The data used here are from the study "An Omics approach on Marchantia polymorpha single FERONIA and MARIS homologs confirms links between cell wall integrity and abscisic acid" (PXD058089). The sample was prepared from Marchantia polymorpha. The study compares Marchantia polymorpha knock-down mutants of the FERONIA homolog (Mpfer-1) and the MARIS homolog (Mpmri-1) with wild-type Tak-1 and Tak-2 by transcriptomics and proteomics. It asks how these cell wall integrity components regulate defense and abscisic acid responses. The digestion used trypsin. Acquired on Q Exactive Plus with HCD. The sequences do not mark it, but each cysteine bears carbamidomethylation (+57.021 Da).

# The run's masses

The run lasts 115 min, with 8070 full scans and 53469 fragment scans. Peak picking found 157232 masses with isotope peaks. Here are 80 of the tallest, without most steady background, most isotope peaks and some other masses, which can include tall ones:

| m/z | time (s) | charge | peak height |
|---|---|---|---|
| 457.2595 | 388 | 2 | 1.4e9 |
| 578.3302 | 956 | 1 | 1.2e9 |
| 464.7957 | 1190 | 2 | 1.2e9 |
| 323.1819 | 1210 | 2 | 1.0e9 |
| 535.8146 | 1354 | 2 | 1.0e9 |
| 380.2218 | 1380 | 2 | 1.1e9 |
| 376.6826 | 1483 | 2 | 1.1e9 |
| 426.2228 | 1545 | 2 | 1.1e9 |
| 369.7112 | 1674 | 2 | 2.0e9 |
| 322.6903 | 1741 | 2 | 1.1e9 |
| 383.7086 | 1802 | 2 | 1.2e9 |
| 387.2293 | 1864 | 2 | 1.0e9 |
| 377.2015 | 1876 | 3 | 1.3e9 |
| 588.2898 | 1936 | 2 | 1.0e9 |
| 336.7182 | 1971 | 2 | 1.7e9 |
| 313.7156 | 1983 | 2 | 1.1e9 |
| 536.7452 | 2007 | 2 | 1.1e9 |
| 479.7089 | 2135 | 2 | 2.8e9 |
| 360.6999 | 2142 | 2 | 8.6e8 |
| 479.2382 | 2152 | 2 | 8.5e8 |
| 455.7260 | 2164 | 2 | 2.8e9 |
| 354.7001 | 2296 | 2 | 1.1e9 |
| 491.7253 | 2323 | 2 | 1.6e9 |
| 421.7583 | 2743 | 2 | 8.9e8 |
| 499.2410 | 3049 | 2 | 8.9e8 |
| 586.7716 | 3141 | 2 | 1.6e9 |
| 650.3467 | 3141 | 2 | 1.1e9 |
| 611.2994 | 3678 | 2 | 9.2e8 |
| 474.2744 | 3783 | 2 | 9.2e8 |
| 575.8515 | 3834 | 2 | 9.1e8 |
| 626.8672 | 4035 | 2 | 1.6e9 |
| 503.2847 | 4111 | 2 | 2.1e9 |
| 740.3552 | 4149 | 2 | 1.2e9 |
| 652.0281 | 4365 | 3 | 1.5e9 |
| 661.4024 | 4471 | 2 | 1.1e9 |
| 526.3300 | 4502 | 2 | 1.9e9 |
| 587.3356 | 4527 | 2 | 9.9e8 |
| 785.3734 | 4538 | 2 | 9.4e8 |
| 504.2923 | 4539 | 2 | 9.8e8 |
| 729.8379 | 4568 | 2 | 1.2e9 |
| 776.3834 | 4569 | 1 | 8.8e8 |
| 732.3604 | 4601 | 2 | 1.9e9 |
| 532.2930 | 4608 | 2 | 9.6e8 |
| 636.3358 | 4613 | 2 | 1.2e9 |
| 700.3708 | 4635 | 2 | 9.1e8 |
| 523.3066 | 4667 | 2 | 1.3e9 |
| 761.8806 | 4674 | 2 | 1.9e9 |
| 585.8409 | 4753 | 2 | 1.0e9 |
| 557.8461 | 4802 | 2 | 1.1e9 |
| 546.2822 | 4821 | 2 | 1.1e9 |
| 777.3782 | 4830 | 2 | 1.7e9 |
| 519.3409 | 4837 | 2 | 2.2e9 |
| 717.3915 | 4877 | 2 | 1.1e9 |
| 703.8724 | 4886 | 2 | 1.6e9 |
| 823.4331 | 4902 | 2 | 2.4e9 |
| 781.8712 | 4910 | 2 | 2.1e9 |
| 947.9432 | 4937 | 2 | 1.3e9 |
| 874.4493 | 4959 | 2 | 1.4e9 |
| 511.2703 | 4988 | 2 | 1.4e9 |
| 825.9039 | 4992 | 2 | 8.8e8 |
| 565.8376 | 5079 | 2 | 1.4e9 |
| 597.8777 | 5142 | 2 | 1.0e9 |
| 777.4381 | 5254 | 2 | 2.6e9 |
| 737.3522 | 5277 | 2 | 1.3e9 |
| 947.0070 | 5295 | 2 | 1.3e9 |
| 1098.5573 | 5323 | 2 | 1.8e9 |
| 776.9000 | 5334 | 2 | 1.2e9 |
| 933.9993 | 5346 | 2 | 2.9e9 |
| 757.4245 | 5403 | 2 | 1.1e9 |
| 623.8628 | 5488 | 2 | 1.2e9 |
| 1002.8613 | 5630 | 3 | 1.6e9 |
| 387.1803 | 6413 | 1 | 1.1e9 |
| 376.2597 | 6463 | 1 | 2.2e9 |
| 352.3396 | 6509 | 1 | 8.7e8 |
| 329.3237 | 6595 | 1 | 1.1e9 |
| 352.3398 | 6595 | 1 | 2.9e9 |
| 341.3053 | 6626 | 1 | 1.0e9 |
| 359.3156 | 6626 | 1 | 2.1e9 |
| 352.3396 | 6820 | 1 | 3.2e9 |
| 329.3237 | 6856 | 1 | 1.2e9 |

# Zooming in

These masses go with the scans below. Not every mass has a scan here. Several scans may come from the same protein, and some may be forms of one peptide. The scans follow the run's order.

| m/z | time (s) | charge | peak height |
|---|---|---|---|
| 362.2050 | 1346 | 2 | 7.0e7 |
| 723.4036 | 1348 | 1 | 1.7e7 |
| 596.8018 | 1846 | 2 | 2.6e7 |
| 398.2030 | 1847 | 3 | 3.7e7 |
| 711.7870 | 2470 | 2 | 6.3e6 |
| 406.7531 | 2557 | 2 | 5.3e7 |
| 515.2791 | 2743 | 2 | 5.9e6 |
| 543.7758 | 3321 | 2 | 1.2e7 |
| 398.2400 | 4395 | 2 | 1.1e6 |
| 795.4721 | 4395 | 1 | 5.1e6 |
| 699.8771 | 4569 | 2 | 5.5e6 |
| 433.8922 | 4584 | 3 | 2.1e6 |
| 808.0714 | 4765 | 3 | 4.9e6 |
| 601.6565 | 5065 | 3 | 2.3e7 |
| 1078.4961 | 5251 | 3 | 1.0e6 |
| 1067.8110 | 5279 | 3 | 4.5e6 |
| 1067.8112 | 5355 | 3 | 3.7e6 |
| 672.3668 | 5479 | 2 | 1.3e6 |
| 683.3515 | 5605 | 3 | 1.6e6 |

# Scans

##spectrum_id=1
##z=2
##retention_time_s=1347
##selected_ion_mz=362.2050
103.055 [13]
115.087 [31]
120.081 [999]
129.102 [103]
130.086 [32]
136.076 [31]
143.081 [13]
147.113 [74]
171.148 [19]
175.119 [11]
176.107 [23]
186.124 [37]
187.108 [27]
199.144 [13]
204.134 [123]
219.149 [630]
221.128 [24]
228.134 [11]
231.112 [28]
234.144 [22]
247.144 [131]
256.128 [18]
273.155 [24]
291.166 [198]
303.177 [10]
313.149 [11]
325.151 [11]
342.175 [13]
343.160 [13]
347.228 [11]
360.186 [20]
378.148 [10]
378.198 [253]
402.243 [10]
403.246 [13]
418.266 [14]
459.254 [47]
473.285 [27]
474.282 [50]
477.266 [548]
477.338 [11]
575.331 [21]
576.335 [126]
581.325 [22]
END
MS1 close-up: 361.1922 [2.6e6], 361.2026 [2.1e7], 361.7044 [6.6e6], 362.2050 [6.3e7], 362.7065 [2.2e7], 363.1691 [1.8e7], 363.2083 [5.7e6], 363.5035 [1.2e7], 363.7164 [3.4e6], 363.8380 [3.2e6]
Top candidate: FVVSSGK (confident, 99%)
Matched peaks:
  120.081 immonium F
  129.102 y1-H2O
  130.086 y1-NH3
  147.113 y1
  171.148 internal-VV-CO
  186.124 y2-H2O
  187.108 y2-NH3
  199.144 internal-VV
  204.134 y2
  219.149 a2
  247.144 b2
  273.155 y3-H2O
  291.166 y3
  360.186 y4-H2O
  378.198 y4
  459.254 y5-H2O
  477.266 y5
  576.335 y6

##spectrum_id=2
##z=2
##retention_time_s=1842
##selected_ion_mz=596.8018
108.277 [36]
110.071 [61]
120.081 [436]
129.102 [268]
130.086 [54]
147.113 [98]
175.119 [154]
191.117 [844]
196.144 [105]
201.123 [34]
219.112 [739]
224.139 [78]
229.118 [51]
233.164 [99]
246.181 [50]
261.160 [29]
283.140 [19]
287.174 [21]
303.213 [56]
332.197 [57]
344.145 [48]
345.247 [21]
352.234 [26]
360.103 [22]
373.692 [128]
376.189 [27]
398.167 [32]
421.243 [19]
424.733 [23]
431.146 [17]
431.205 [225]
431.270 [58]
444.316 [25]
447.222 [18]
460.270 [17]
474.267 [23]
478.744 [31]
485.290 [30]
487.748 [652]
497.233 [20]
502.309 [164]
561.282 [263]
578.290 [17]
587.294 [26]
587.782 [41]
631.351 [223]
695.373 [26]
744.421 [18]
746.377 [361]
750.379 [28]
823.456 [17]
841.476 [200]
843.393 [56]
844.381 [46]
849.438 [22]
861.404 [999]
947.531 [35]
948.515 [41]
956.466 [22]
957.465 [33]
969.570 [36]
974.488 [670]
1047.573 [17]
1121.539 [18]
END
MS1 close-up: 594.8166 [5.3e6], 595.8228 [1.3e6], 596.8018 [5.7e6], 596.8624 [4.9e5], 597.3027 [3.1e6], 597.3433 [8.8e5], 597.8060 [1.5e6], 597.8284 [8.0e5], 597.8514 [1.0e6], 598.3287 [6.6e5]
Top candidate: AFIDDEAQKR (confident, 99%)
Matched peaks:
  120.081 immonium F
  175.119 y1
  191.117 a2
  201.123 internal-ID-CO
  219.112 b2
  229.118 internal-ID
  233.164 internal-FI-CO
  261.160 internal-FI
  303.213 y2
  332.197 b3
  344.145 internal-IDD
  360.103 internal-DDE
  373.692 y6++
  376.189 internal-FID
  431.205 y7++
  431.270 y3
  447.222 b4
  478.744 y8-H2O++
  487.748 y8++
  502.309 y4
  561.282 y9++
  631.351 y5
  746.377 y6
  843.393 y7-H2O
  844.381 y7-NH3
  861.404 y7
  957.465 y8-NH3
  974.488 y8

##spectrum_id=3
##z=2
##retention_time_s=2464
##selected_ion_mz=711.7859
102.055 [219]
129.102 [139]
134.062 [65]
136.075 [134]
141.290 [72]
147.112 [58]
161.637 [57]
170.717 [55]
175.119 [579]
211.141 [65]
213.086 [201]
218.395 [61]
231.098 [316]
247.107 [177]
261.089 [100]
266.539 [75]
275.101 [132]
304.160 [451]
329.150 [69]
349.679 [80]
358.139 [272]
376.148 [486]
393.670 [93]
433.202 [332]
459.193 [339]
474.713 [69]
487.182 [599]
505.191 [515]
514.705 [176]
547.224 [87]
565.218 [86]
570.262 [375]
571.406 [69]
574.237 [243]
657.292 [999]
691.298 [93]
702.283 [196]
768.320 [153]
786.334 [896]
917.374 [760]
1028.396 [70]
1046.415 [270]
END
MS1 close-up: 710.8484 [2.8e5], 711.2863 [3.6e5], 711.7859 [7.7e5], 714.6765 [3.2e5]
Top candidate: no peptide assigned

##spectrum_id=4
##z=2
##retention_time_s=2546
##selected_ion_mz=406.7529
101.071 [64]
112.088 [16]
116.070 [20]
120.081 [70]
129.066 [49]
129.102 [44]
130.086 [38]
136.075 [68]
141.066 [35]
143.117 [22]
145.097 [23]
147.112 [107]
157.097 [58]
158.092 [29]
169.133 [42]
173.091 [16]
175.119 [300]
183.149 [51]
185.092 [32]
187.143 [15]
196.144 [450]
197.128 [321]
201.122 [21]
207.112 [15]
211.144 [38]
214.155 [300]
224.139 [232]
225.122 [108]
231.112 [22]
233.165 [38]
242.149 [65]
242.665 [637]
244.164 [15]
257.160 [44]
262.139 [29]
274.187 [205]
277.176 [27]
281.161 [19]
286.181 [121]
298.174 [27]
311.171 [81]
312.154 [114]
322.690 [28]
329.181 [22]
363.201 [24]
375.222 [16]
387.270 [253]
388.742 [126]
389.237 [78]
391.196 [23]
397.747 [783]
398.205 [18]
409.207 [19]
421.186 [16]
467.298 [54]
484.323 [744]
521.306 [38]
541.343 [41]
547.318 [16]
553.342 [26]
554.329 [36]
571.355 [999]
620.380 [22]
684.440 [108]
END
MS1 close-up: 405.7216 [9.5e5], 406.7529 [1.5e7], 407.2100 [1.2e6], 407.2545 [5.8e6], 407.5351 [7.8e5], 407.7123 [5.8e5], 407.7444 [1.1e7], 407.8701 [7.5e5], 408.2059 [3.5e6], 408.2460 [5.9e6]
Top candidate: QLSPLVR (confident, 99%)
Matched peaks:
  101.071 a1
  112.088 immonium R-NH3
  157.097 internal-SP-CO
  158.092 y1-NH3
  175.119 y1
  183.149 internal-PL-CO
  185.092 internal-SP
  201.122 internal-LS
  211.144 internal-PL
  214.155 a2
  224.139 b2-H2O
  225.122 b2-NH3
  242.149 b2
  242.665 y4++
  257.160 y2-NH3
  274.187 y2
  277.176 y5-H2O++
  286.181 y5++
  298.174 internal-LSP
  311.171 b3-H2O
  312.154 b3-NH3
  329.181 b3
  387.270 y3
  397.747 prec-H2O++
  409.207 b4-NH3
  467.298 y4-NH3
  484.323 y4
  521.306 b5-H2O
  553.342 y5-H2O
  554.329 y5-NH3
  571.355 y5
  620.380 b6-H2O
  684.440 y6

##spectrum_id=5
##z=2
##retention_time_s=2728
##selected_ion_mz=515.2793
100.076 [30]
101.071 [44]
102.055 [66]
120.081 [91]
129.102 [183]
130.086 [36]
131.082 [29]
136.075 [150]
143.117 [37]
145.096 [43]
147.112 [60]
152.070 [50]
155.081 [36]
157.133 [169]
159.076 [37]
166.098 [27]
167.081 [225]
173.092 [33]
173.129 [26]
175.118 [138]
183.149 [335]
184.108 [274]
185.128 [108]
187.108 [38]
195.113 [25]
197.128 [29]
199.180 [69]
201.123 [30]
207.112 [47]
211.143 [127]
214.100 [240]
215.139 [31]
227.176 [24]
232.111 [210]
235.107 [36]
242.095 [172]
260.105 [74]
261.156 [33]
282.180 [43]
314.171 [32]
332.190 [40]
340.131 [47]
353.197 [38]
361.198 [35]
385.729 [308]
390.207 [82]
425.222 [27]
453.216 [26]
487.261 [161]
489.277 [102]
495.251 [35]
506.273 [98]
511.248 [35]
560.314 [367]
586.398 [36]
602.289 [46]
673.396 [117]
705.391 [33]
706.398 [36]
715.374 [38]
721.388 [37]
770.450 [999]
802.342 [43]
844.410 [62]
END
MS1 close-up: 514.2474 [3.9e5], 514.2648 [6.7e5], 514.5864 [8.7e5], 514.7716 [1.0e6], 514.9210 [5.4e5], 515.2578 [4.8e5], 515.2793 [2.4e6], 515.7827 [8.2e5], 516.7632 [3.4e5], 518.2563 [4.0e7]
Top candidate: QMPIAVNTR (confident, 99%)
Matched peaks:
  101.071 a1
  157.133 internal-IA-CO
  175.118 y1
  183.149 internal-PI-CO
  185.128 internal-IA
  211.143 internal-PI
  232.111 a2
  242.095 b2-H2O
  260.105 b2
  282.180 internal-PIA
  340.131 b3-NH3
  385.729 y7++
  390.207 y3
  453.216 b4-NH3
  489.277 y4
  506.273 prec-H2O++
  560.314 y5
  673.396 y6
  770.450 y7

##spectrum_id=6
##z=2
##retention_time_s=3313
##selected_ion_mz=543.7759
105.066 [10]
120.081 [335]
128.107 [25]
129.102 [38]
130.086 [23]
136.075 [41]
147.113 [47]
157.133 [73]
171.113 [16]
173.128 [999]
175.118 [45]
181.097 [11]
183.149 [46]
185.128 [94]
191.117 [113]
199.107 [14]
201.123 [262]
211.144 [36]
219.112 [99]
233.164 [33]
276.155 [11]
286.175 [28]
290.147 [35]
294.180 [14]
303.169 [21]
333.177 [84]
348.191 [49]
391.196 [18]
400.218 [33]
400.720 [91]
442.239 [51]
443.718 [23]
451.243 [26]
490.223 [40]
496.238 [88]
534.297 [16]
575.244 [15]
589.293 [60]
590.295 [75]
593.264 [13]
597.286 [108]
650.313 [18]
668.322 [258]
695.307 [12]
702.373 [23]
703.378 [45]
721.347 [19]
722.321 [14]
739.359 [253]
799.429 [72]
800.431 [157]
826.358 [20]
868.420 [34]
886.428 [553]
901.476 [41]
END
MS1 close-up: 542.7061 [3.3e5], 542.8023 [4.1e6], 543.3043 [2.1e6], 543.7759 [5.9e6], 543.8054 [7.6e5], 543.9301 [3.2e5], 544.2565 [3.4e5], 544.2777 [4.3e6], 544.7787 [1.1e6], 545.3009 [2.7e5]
Top candidate: SIFAATYGEK (confident, 99%)
Matched peaks:
  120.081 immonium F
  129.102 y1-H2O
  130.086 y1-NH3
  136.075 immonium Y
  147.113 y1
  173.128 a2
  191.117 internal-FA-CO
  201.123 b2
  219.112 internal-FA
  276.155 y2
  333.177 y3
  348.191 b3
  391.196 internal-FAAT
  443.718 y8++
  496.238 y4
  597.286 y5
  650.313 y6-H2O
  668.322 y6
  721.347 y7-H2O
  739.359 y7
  868.420 y8-H2O
  886.428 y8
Probable second peptide in the scan: ALTPLVAEDR, charge 2, m/z 542.80; its peaks: y1 175.118, b2 185.128, b3 286.175, y2 290.147, y4 490.223, y5 589.293, y6 702.373, y7 799.429

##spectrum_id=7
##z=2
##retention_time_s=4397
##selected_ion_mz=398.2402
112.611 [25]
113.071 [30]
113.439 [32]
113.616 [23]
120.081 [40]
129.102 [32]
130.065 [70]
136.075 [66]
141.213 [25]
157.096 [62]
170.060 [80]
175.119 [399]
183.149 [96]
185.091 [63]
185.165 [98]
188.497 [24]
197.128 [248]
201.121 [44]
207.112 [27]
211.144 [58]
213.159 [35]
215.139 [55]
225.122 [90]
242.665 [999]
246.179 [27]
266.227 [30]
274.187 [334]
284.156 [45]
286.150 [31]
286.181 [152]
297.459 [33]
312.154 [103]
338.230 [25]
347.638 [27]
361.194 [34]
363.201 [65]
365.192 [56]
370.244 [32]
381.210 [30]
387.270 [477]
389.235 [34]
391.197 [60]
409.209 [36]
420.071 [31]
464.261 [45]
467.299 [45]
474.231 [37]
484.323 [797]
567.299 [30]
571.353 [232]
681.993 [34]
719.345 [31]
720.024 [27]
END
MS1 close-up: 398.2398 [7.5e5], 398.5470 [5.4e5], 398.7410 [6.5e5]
Compared with scan 4, this peptide measures about 17.03 Da lighter. Shared peaks include scan 4's y1, y2, y3, y4, y4++, y5 and y5++. Moved by the same mass: that scan's b2 to 225.122, b3 to 312.154.
Top candidate: (-17.03)-QLSPLVR (confident, 99%)
Matched peaks:
  157.096 internal-SP-CO
  175.119 y1
  183.149 internal-PL-CO
  185.091 internal-SP
  185.165 internal-LV-CO
  197.128 a2
  201.121 internal-LS
  207.112 b2-H2O
  211.144 internal-PL
  213.159 internal-LV
  225.122 b2
  242.665 y4++
  274.187 y2
  286.181 y5++
  312.154 b3
  370.244 y3-NH3
  381.210 a4
  387.270 y3
  389.235 prec-H2O++
  391.197 b4-H2O
  409.209 b4
  467.299 y4-NH3
  484.323 y4
  571.353 y5

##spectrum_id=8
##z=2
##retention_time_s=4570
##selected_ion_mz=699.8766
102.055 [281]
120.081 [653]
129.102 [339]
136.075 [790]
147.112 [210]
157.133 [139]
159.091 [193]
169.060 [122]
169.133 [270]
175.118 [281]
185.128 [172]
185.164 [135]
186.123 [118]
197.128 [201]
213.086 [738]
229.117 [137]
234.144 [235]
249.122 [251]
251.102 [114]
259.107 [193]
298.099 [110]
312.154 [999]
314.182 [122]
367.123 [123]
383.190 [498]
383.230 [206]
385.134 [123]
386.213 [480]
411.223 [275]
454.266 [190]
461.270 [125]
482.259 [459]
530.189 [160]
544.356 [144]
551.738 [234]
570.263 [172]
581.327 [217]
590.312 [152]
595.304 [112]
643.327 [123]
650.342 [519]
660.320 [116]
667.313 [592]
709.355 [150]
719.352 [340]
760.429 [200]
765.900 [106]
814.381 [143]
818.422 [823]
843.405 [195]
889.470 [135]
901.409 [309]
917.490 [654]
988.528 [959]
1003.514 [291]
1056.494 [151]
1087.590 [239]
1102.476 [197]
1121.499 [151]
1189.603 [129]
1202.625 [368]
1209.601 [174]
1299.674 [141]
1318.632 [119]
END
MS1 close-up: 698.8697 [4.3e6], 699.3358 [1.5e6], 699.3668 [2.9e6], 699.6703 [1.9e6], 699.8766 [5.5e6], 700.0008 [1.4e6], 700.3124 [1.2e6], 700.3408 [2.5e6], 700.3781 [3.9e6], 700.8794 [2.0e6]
Top candidate: VPDVAVVEENLSK (confident, 99%)
Matched peaks:
  102.055 immonium E
  129.102 y1-H2O
  147.112 y1
  169.133 a2
  197.128 b2
  213.086 internal-PD
  229.117 internal-VE
  234.144 y2
  312.154 b3
  383.190 internal-PDVA
  383.230 a4
  411.223 b4
  454.266 a5
  461.270 y4
  482.259 b5
  581.327 b6
  590.312 y5
  650.342 y12++
  719.352 y6
  818.422 y7
  917.490 y8
  988.528 y9
  1087.590 y10
  1202.625 y11
  1299.674 y12

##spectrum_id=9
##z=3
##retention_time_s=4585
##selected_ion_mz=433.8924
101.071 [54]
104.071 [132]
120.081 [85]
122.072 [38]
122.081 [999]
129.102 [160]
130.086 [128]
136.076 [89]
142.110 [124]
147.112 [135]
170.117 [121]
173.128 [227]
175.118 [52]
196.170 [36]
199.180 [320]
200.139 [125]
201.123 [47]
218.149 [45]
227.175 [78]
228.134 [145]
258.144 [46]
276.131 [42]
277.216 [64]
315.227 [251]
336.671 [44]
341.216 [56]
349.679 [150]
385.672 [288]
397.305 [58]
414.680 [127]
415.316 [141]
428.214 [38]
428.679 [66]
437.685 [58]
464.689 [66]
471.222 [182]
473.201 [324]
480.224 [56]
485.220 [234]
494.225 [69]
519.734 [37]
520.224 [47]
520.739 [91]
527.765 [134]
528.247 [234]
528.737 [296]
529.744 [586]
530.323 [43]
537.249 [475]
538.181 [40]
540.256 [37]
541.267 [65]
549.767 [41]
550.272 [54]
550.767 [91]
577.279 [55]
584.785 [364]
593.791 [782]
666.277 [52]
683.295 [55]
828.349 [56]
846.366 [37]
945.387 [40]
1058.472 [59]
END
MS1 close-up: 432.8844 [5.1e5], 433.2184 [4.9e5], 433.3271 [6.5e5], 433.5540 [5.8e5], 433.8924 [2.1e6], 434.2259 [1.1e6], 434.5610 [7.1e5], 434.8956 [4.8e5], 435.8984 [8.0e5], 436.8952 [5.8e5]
Top candidate: LLNIYDAQLAK + a calcium ion in place of two protons (+37.947 Da) (site open) (fairly confident, 90%)
Matched peaks:
  101.071 immonium Q
  129.102 y1-H2O
  130.086 y1-NH3
  136.076 immonium Y
  147.112 y1
  199.180 a2
  200.139 y2-H2O
  201.123 y2-NH3
  218.149 y2
  227.175 b2
  341.216 b3
  414.680 y7-H2O++
  428.214 prec-NH3+++
  471.222 y8-H2O++
  480.224 y8++
  528.247 y9-H2O++
  528.737 y9-NH3++
  530.323 y5
  537.249 y9++
  584.785 y10-H2O++
  593.791 y10++
  666.277 y6-NH3
  683.295 y6
  828.349 y7-H2O
  846.366 y7

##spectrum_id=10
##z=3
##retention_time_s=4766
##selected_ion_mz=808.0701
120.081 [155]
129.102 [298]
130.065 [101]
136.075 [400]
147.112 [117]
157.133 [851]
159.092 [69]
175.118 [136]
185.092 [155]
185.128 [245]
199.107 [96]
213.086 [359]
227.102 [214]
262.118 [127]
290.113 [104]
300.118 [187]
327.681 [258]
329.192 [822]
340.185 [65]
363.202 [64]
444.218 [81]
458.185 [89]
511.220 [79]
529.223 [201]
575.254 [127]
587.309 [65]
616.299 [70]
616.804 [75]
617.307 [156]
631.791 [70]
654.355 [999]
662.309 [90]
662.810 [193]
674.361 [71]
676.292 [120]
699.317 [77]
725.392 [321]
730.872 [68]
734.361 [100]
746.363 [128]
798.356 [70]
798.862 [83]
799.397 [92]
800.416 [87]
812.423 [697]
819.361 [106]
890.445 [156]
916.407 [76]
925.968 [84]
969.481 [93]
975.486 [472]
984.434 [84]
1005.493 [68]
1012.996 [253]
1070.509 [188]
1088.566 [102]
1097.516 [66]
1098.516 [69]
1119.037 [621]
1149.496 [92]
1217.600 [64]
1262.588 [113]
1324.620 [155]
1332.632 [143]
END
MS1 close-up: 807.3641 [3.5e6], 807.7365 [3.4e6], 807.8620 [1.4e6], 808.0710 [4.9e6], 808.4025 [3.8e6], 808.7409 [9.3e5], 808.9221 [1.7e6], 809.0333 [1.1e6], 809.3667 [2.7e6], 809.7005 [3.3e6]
Top candidate: AIPDSSAAFTKDELYSAPLDGPR as its M+1 isotope (confident, 99%)
Matched peaks:
  120.081 immonium F
  136.075 immonium Y
  157.133 a2
  175.118 y1
  185.092 internal-PD-CO
  185.128 b2
  213.086 internal-PD
  300.118 internal-PDS
  327.681 y6++
  329.192 y3
  363.202 y7++
  444.218 y4
  458.185 internal-PDSSA
  529.223 internal-PDSSAA
  654.355 y6
  725.392 y7
  730.872 y13++
  746.363 y21+++
  812.423 y8
  890.445 y16++
  925.968 y17++
  969.481 y18++
  975.486 y9
  1012.996 y19++
  1070.509 y20++
  1088.566 y10
  1119.037 y21++
  1332.632 y12

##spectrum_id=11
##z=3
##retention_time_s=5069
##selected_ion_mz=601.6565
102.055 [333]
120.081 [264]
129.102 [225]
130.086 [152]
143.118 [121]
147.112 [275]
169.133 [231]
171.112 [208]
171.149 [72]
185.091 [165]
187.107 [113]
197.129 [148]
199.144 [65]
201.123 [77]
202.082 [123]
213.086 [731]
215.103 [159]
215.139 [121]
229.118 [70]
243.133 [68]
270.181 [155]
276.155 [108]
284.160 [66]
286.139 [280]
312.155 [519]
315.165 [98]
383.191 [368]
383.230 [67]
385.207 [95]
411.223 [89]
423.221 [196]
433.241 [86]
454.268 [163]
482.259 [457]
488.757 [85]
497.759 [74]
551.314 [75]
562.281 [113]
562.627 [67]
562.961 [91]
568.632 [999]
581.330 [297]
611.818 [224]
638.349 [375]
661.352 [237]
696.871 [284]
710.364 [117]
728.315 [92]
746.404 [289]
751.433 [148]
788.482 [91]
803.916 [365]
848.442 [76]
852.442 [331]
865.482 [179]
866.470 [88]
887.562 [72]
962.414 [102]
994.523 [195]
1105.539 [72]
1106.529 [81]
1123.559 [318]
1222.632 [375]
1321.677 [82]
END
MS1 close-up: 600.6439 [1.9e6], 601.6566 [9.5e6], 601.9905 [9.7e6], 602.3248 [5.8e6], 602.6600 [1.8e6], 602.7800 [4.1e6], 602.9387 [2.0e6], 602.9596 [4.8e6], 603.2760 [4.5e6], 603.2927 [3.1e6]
Against scan 8, this peptide measures about 404.21 Da heavier. Recurring here: scan 8's b2, b3, b4, b5, b6 and y1. Moved by the same mass: scan 8's y2 to 638.349 (y5 here), y4 to 865.482 (y7 here), y5 to 994.523 (y8 here), y6 to 1123.559 (y9 here), y7 to 1222.632 (y10 here).
Top candidate: VPDVAVVEENLSKFEK (confident, 99%)
Matched peaks:
  102.055 immonium E
  120.081 immonium F
  129.102 y1-H2O
  130.086 y1-NH3
  143.118 internal-VA-CO
  147.112 y1
  169.133 a2
  171.112 internal-VA
  171.149 internal-VV-CO
  185.091 internal-PD-CO
  187.107 internal-DV-CO
  197.129 b2
  199.144 internal-VV
  201.123 internal-LS
  213.086 internal-PD
  215.103 internal-DV
  229.118 internal-VE
  270.181 internal-VAV
  276.155 y2
  284.160 a3
  286.139 internal-DVA
  312.155 b3
  315.165 internal-NLS
  383.191 internal-PDVA
  383.230 a4
  385.207 internal-DVAV
  411.223 b4
  423.221 y3
  433.241 y7++
  454.268 a5
  482.259 b5
  488.757 y8-H2O++
  497.759 y8++
  551.314 y4
  562.281 y9++
  568.632 y15+++
  581.330 b6
  611.818 y10++
  638.349 y5
  661.352 y11++
  696.871 y12++
  746.404 y13++
  751.433 y6
  803.916 y14++
  848.442 y7-NH3
  852.442 y15++
  865.482 y7
  994.523 y8
  1105.539 y9-H2O
  1106.529 y9-NH3
  1123.559 y9
  1222.632 y10

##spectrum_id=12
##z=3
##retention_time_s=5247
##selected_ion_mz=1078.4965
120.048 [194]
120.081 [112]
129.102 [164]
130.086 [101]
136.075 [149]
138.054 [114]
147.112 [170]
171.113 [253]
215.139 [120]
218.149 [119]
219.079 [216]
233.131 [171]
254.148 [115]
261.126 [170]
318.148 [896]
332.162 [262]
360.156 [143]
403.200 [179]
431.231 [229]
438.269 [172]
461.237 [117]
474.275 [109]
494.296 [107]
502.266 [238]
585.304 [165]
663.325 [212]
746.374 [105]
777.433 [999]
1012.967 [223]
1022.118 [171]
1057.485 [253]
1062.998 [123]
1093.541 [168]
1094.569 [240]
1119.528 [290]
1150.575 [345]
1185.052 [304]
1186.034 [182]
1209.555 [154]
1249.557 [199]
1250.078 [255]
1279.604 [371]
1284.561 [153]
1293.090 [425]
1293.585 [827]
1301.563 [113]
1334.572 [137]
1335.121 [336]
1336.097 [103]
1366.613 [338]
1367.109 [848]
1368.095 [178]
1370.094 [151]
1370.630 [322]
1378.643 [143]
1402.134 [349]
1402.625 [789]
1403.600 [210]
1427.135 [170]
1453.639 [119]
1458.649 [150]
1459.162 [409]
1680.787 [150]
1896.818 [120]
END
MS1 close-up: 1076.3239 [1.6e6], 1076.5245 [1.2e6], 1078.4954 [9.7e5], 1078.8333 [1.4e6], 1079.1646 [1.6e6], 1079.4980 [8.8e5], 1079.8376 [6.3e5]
Top candidate: VAM(+15.99)LAM(+15.99)SEMNVESEIIEDDMRSPEYLAK (confident, 99%)
Matched peaks:
  129.102 y1-H2O
  130.086 y1-NH3
  136.075 immonium Y
  147.112 y1
  171.113 b2
  218.149 y2
  254.148 b3-CH4SO
  318.148 b3
  332.162 internal-AM(+15.99)L
  403.200 internal-AM(+15.99)LA
  431.231 b4
  438.269 b5-CH4SO
  474.275 a5
  494.296 y4
  502.266 b5
  585.304 b6-CH4SO
  1012.967 y17++
  1094.569 y9
  1119.528 y19++
  1185.052 y20++
  1249.557 y21++
  1284.561 y22-NH3++
  1293.090 y22++
  1293.585 y22++ isotope
  1366.613 y23++
  1367.109 y23++ isotope
  1402.134 y24++
  1402.625 y24++ isotope
  1453.639 y12
  1458.649 y25++
  1459.162 y25++ isotope

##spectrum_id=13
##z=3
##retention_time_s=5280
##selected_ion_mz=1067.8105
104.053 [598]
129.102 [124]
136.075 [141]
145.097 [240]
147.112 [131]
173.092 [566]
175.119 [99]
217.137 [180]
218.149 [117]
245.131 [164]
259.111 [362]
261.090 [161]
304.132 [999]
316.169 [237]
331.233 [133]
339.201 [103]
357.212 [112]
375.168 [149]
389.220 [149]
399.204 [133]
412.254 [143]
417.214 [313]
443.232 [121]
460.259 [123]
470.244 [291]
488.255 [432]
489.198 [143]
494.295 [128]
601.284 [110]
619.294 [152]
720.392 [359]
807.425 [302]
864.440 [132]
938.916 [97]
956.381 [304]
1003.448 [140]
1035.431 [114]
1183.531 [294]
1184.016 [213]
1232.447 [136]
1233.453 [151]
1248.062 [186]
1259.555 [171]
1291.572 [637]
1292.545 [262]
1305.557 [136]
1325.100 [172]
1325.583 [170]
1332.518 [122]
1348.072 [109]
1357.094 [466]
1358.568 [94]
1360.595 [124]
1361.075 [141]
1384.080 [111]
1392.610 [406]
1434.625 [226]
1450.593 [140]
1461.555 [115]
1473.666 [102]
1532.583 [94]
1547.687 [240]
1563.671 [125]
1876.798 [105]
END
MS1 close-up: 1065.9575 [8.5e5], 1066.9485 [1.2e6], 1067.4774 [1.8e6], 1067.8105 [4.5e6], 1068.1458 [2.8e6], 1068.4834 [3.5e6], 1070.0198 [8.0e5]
Top candidate: TAMLAMSEM(+15.99)NVESEIIEDDMHSPEYLAK as its M+1 isotope (confident, 99%)
Matched peaks:
  104.053 immonium M
  129.102 y1-H2O
  136.075 immonium Y
  145.097 a2
  147.112 y1
  173.092 b2
  217.137 internal-ML-CO
  218.149 y2
  245.131 internal-ML
  304.132 b3
  316.169 internal-AML
  331.233 y3
  389.220 a4
  399.204 b4-H2O
  417.214 b4
  460.259 a5
  470.244 b5-H2O
  488.255 b5
  494.295 y4
  601.284 b6-H2O
  619.294 b6
  720.392 y6
  807.425 y7
  1003.448 y17++
  1183.531 y20++
  1248.062 y21++
  1291.572 y22++
  1305.557 y11
  1348.072 y23-H2O++
  1357.094 y23++
  1384.080 y24-NH3++
  1392.610 y24++
  1434.625 y12
  1547.687 y13

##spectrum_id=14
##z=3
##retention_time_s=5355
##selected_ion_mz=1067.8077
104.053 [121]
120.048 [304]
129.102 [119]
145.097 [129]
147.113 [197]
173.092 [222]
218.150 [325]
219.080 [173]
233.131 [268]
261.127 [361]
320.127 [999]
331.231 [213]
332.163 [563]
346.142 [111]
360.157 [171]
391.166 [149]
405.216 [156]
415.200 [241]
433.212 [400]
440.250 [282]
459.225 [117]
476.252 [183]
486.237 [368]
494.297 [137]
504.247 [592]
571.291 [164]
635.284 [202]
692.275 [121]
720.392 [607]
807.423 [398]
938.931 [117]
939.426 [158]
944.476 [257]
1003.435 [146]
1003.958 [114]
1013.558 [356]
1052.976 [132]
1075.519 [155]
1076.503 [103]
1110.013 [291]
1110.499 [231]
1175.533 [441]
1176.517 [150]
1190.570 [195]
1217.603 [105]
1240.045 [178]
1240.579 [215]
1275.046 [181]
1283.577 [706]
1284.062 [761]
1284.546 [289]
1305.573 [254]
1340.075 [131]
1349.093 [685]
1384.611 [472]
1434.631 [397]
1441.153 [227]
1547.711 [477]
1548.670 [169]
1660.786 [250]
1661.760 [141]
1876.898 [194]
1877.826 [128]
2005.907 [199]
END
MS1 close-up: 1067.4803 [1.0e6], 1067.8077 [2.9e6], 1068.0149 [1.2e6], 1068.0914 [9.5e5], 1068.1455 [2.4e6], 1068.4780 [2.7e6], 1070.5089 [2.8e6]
Top candidate: TAM(+15.99)LAMSEMNVESEIIEDDMHSPEYLAK as its M+1 isotope (confident, 99%)
Matched peaks:
  104.053 immonium M
  129.102 y1-H2O
  145.097 a2
  147.113 y1
  173.092 b2
  218.150 y2
  219.080 internal-AM(+15.99)
  233.131 internal-M(+15.99)L-CO
  261.127 internal-M(+15.99)L
  320.127 b3
  331.231 y3
  332.163 internal-AM(+15.99)L
  405.216 a4
  415.200 b4-H2O
  433.212 b4
  440.250 b5-CH4SO
  476.252 a5
  486.237 b5-H2O
  494.297 y4
  504.247 b5
  571.291 b6-CH4SO
  635.284 b6
  720.392 y6
  807.423 y7
  938.931 y16++
  939.426 y16++ isotope
  944.476 y8
  1052.976 y18++
  1075.519 y9
  1110.013 y19++
  1175.533 y20++
  1240.045 y21++
  1275.046 y22-NH3++
  1283.577 y22++
  1305.573 y11
  1340.075 y23-H2O++
  1349.093 y23++
  1384.611 y24++
  1434.631 y12
  1441.153 y25++
  1547.711 y13
  1660.786 y14
  1877.826 b17-H2O
  2005.907 y17

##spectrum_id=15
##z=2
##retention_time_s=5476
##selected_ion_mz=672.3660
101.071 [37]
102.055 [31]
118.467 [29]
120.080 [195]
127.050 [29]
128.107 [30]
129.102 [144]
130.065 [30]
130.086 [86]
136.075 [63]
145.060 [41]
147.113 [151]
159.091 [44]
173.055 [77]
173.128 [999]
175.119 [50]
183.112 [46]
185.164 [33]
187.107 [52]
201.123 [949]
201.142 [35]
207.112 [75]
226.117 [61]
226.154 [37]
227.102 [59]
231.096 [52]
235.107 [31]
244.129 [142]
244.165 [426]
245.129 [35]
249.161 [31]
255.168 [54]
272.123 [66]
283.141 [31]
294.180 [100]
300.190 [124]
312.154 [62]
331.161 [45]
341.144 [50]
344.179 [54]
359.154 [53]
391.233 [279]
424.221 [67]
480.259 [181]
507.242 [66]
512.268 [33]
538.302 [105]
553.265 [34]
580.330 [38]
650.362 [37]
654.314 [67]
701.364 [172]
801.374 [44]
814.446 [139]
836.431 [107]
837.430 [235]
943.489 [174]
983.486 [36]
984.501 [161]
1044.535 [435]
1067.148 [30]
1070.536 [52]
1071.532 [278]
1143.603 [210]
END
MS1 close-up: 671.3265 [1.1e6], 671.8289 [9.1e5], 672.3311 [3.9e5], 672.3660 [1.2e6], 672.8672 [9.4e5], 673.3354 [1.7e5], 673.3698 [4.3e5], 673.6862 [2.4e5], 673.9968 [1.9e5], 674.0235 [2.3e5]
Top candidate: SLVTELYFFPK (confident, 99%)
Matched peaks:
  102.055 immonium E
  120.080 immonium F
  129.102 y1-H2O
  130.086 y1-NH3
  136.075 immonium Y
  147.113 y1
  173.128 a2
  183.112 b2-H2O
  201.123 b2
  226.154 y2-H2O
  231.096 internal-TE
  244.165 y2
  245.129 internal-FP
  300.190 b3
  344.179 internal-TEL
  391.233 y3
  424.221 internal-LYF
  507.242 internal-TELY
  512.268 b5-H2O
  538.302 y4
  553.265 internal-ELYF
  701.364 y5
  814.446 y6
  943.489 y7
  1044.535 y8
  1143.603 y9

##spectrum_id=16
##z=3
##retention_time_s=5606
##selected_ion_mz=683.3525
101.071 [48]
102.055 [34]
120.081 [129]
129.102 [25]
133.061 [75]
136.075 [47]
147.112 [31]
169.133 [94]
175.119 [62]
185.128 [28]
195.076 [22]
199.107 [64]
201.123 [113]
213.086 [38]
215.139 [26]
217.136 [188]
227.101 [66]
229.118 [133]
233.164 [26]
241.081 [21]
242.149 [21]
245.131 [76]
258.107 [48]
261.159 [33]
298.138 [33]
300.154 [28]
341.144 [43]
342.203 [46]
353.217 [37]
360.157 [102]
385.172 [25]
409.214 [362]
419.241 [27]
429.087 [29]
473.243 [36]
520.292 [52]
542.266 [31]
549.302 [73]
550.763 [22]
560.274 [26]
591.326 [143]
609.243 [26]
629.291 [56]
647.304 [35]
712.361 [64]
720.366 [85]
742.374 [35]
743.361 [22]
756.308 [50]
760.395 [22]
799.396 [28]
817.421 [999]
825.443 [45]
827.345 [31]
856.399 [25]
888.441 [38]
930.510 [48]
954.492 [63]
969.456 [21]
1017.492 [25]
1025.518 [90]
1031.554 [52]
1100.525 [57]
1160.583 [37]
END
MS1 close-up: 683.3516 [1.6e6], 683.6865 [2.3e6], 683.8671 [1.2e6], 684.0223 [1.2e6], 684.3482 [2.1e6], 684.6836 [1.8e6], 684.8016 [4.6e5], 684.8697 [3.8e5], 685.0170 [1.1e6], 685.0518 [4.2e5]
Top candidate: IMDLSSLQETLPEATLMR (confident, 99%)
Matched peaks:
  101.071 immonium Q
  102.055 immonium E
  175.119 y1
  199.107 internal-PE-CO
  201.123 internal-LS
  215.139 internal-TL
  217.136 a2
  227.101 internal-PE
  242.149 internal-LQ
  245.131 b2
  258.107 internal-QE
  298.138 internal-PEA
  360.157 b3
  409.214 y7++
  419.241 y3
  473.243 b4
  520.292 y4
  542.266 b5-H2O
  560.274 b5
  591.326 y5
  629.291 b6-H2O
  647.304 b6
  720.366 y6
  742.374 b7-H2O
  760.395 b7
  817.421 y7
  888.441 b8
  930.510 y8
  1017.492 b9
  1031.554 y9
  1100.525 b10-H2O
  1160.583 y10
Probable second peptide in the scan: DLLAELYPSFAK, charge 2, m/z 683.87; its peaks: y1 147.112, b2 229.118, b3 342.203, y5 549.302, y6 712.361, y7 825.443, y8 954.492

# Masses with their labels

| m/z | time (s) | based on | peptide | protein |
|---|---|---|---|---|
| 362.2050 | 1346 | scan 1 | FVVSSGK | glutathione transferase (A0A176W4T0) |
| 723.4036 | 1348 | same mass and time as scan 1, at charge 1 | FVVSSGK | glutathione transferase (A0A176W4T0) |
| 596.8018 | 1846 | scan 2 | AFIDDEAQKR | (S)-coclaurine N-methyltransferase (A0A176WPY3) |
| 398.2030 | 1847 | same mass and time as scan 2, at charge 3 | AFIDDEAQKR | (S)-coclaurine N-methyltransferase (A0A176WPY3) |
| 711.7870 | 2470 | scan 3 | unknown | - |
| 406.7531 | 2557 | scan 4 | QLSPLVR | glutathione transferase (A0A176W4T0) |
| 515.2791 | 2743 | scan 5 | QMPIAVNTR | (S)-coclaurine N-methyltransferase (A0A176WPY3) |
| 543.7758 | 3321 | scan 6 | SIFAATYGEK | (S)-coclaurine N-methyltransferase (A0A176WPY3) |
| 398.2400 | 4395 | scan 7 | (-17.03)-QLSPLVR | glutathione transferase (A0A176W4T0) |
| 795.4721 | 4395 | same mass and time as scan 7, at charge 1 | (-17.03)-QLSPLVR | glutathione transferase (A0A176W4T0) |
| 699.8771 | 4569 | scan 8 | VPDVAVVEENLSK | glutathione transferase (A0A176W4T0) |
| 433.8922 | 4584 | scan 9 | LLNIYDAQLAK + a calcium ion in place of two protons (+37.947 Da) (site open) | glutathione transferase (A0A176W4T0) |
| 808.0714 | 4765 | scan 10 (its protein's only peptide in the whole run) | AIPDSSAAFTKDELYSAPLDGPR as its M+1 isotope | ABC transporter domain-containing protein (A0AAF6C0A6) (rests on one peptide) |
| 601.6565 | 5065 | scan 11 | VPDVAVVEENLSKFEK | glutathione transferase (A0A176W4T0) |
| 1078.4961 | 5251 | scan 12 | VAM(+15.99)LAM(+15.99)SEMNVESEIIEDDMRSPEYLAK | glutathione transferase (A0A176W4T0) |
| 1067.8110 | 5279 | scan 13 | TAMLAMSEM(+15.99)NVESEIIEDDMHSPEYLAK as its M+1 isotope | a variant or close relative of glutathione transferase (A0A176W4T0) |
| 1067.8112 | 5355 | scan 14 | TAM(+15.99)LAMSEMNVESEIIEDDMHSPEYLAK as its M+1 isotope | a variant or close relative of glutathione transferase (A0A176W4T0) |
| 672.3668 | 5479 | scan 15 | SLVTELYFFPK | glutathione transferase (A0A176W4T0) |
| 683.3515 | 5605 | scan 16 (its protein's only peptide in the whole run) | IMDLSSLQETLPEATLMR | NECAP PHear domain-containing protein (A0AAF6AU11) (rests on one peptide) |

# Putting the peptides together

- Scans 1, 4, 7, 8, 9, 11, 12, 13, 14 and 15: 8 peptides of glutathione transferase (AXG93_2646s1110, A0A176W4T0) or of its close relatives.
- Scans 2, 5 and 6: 3 peptides of (S)-coclaurine N-methyltransferase (AXG93_4461s1590, A0A176WPY3). These scans cover residues 66-74, 167-176 and 308-317 of its 355 residues.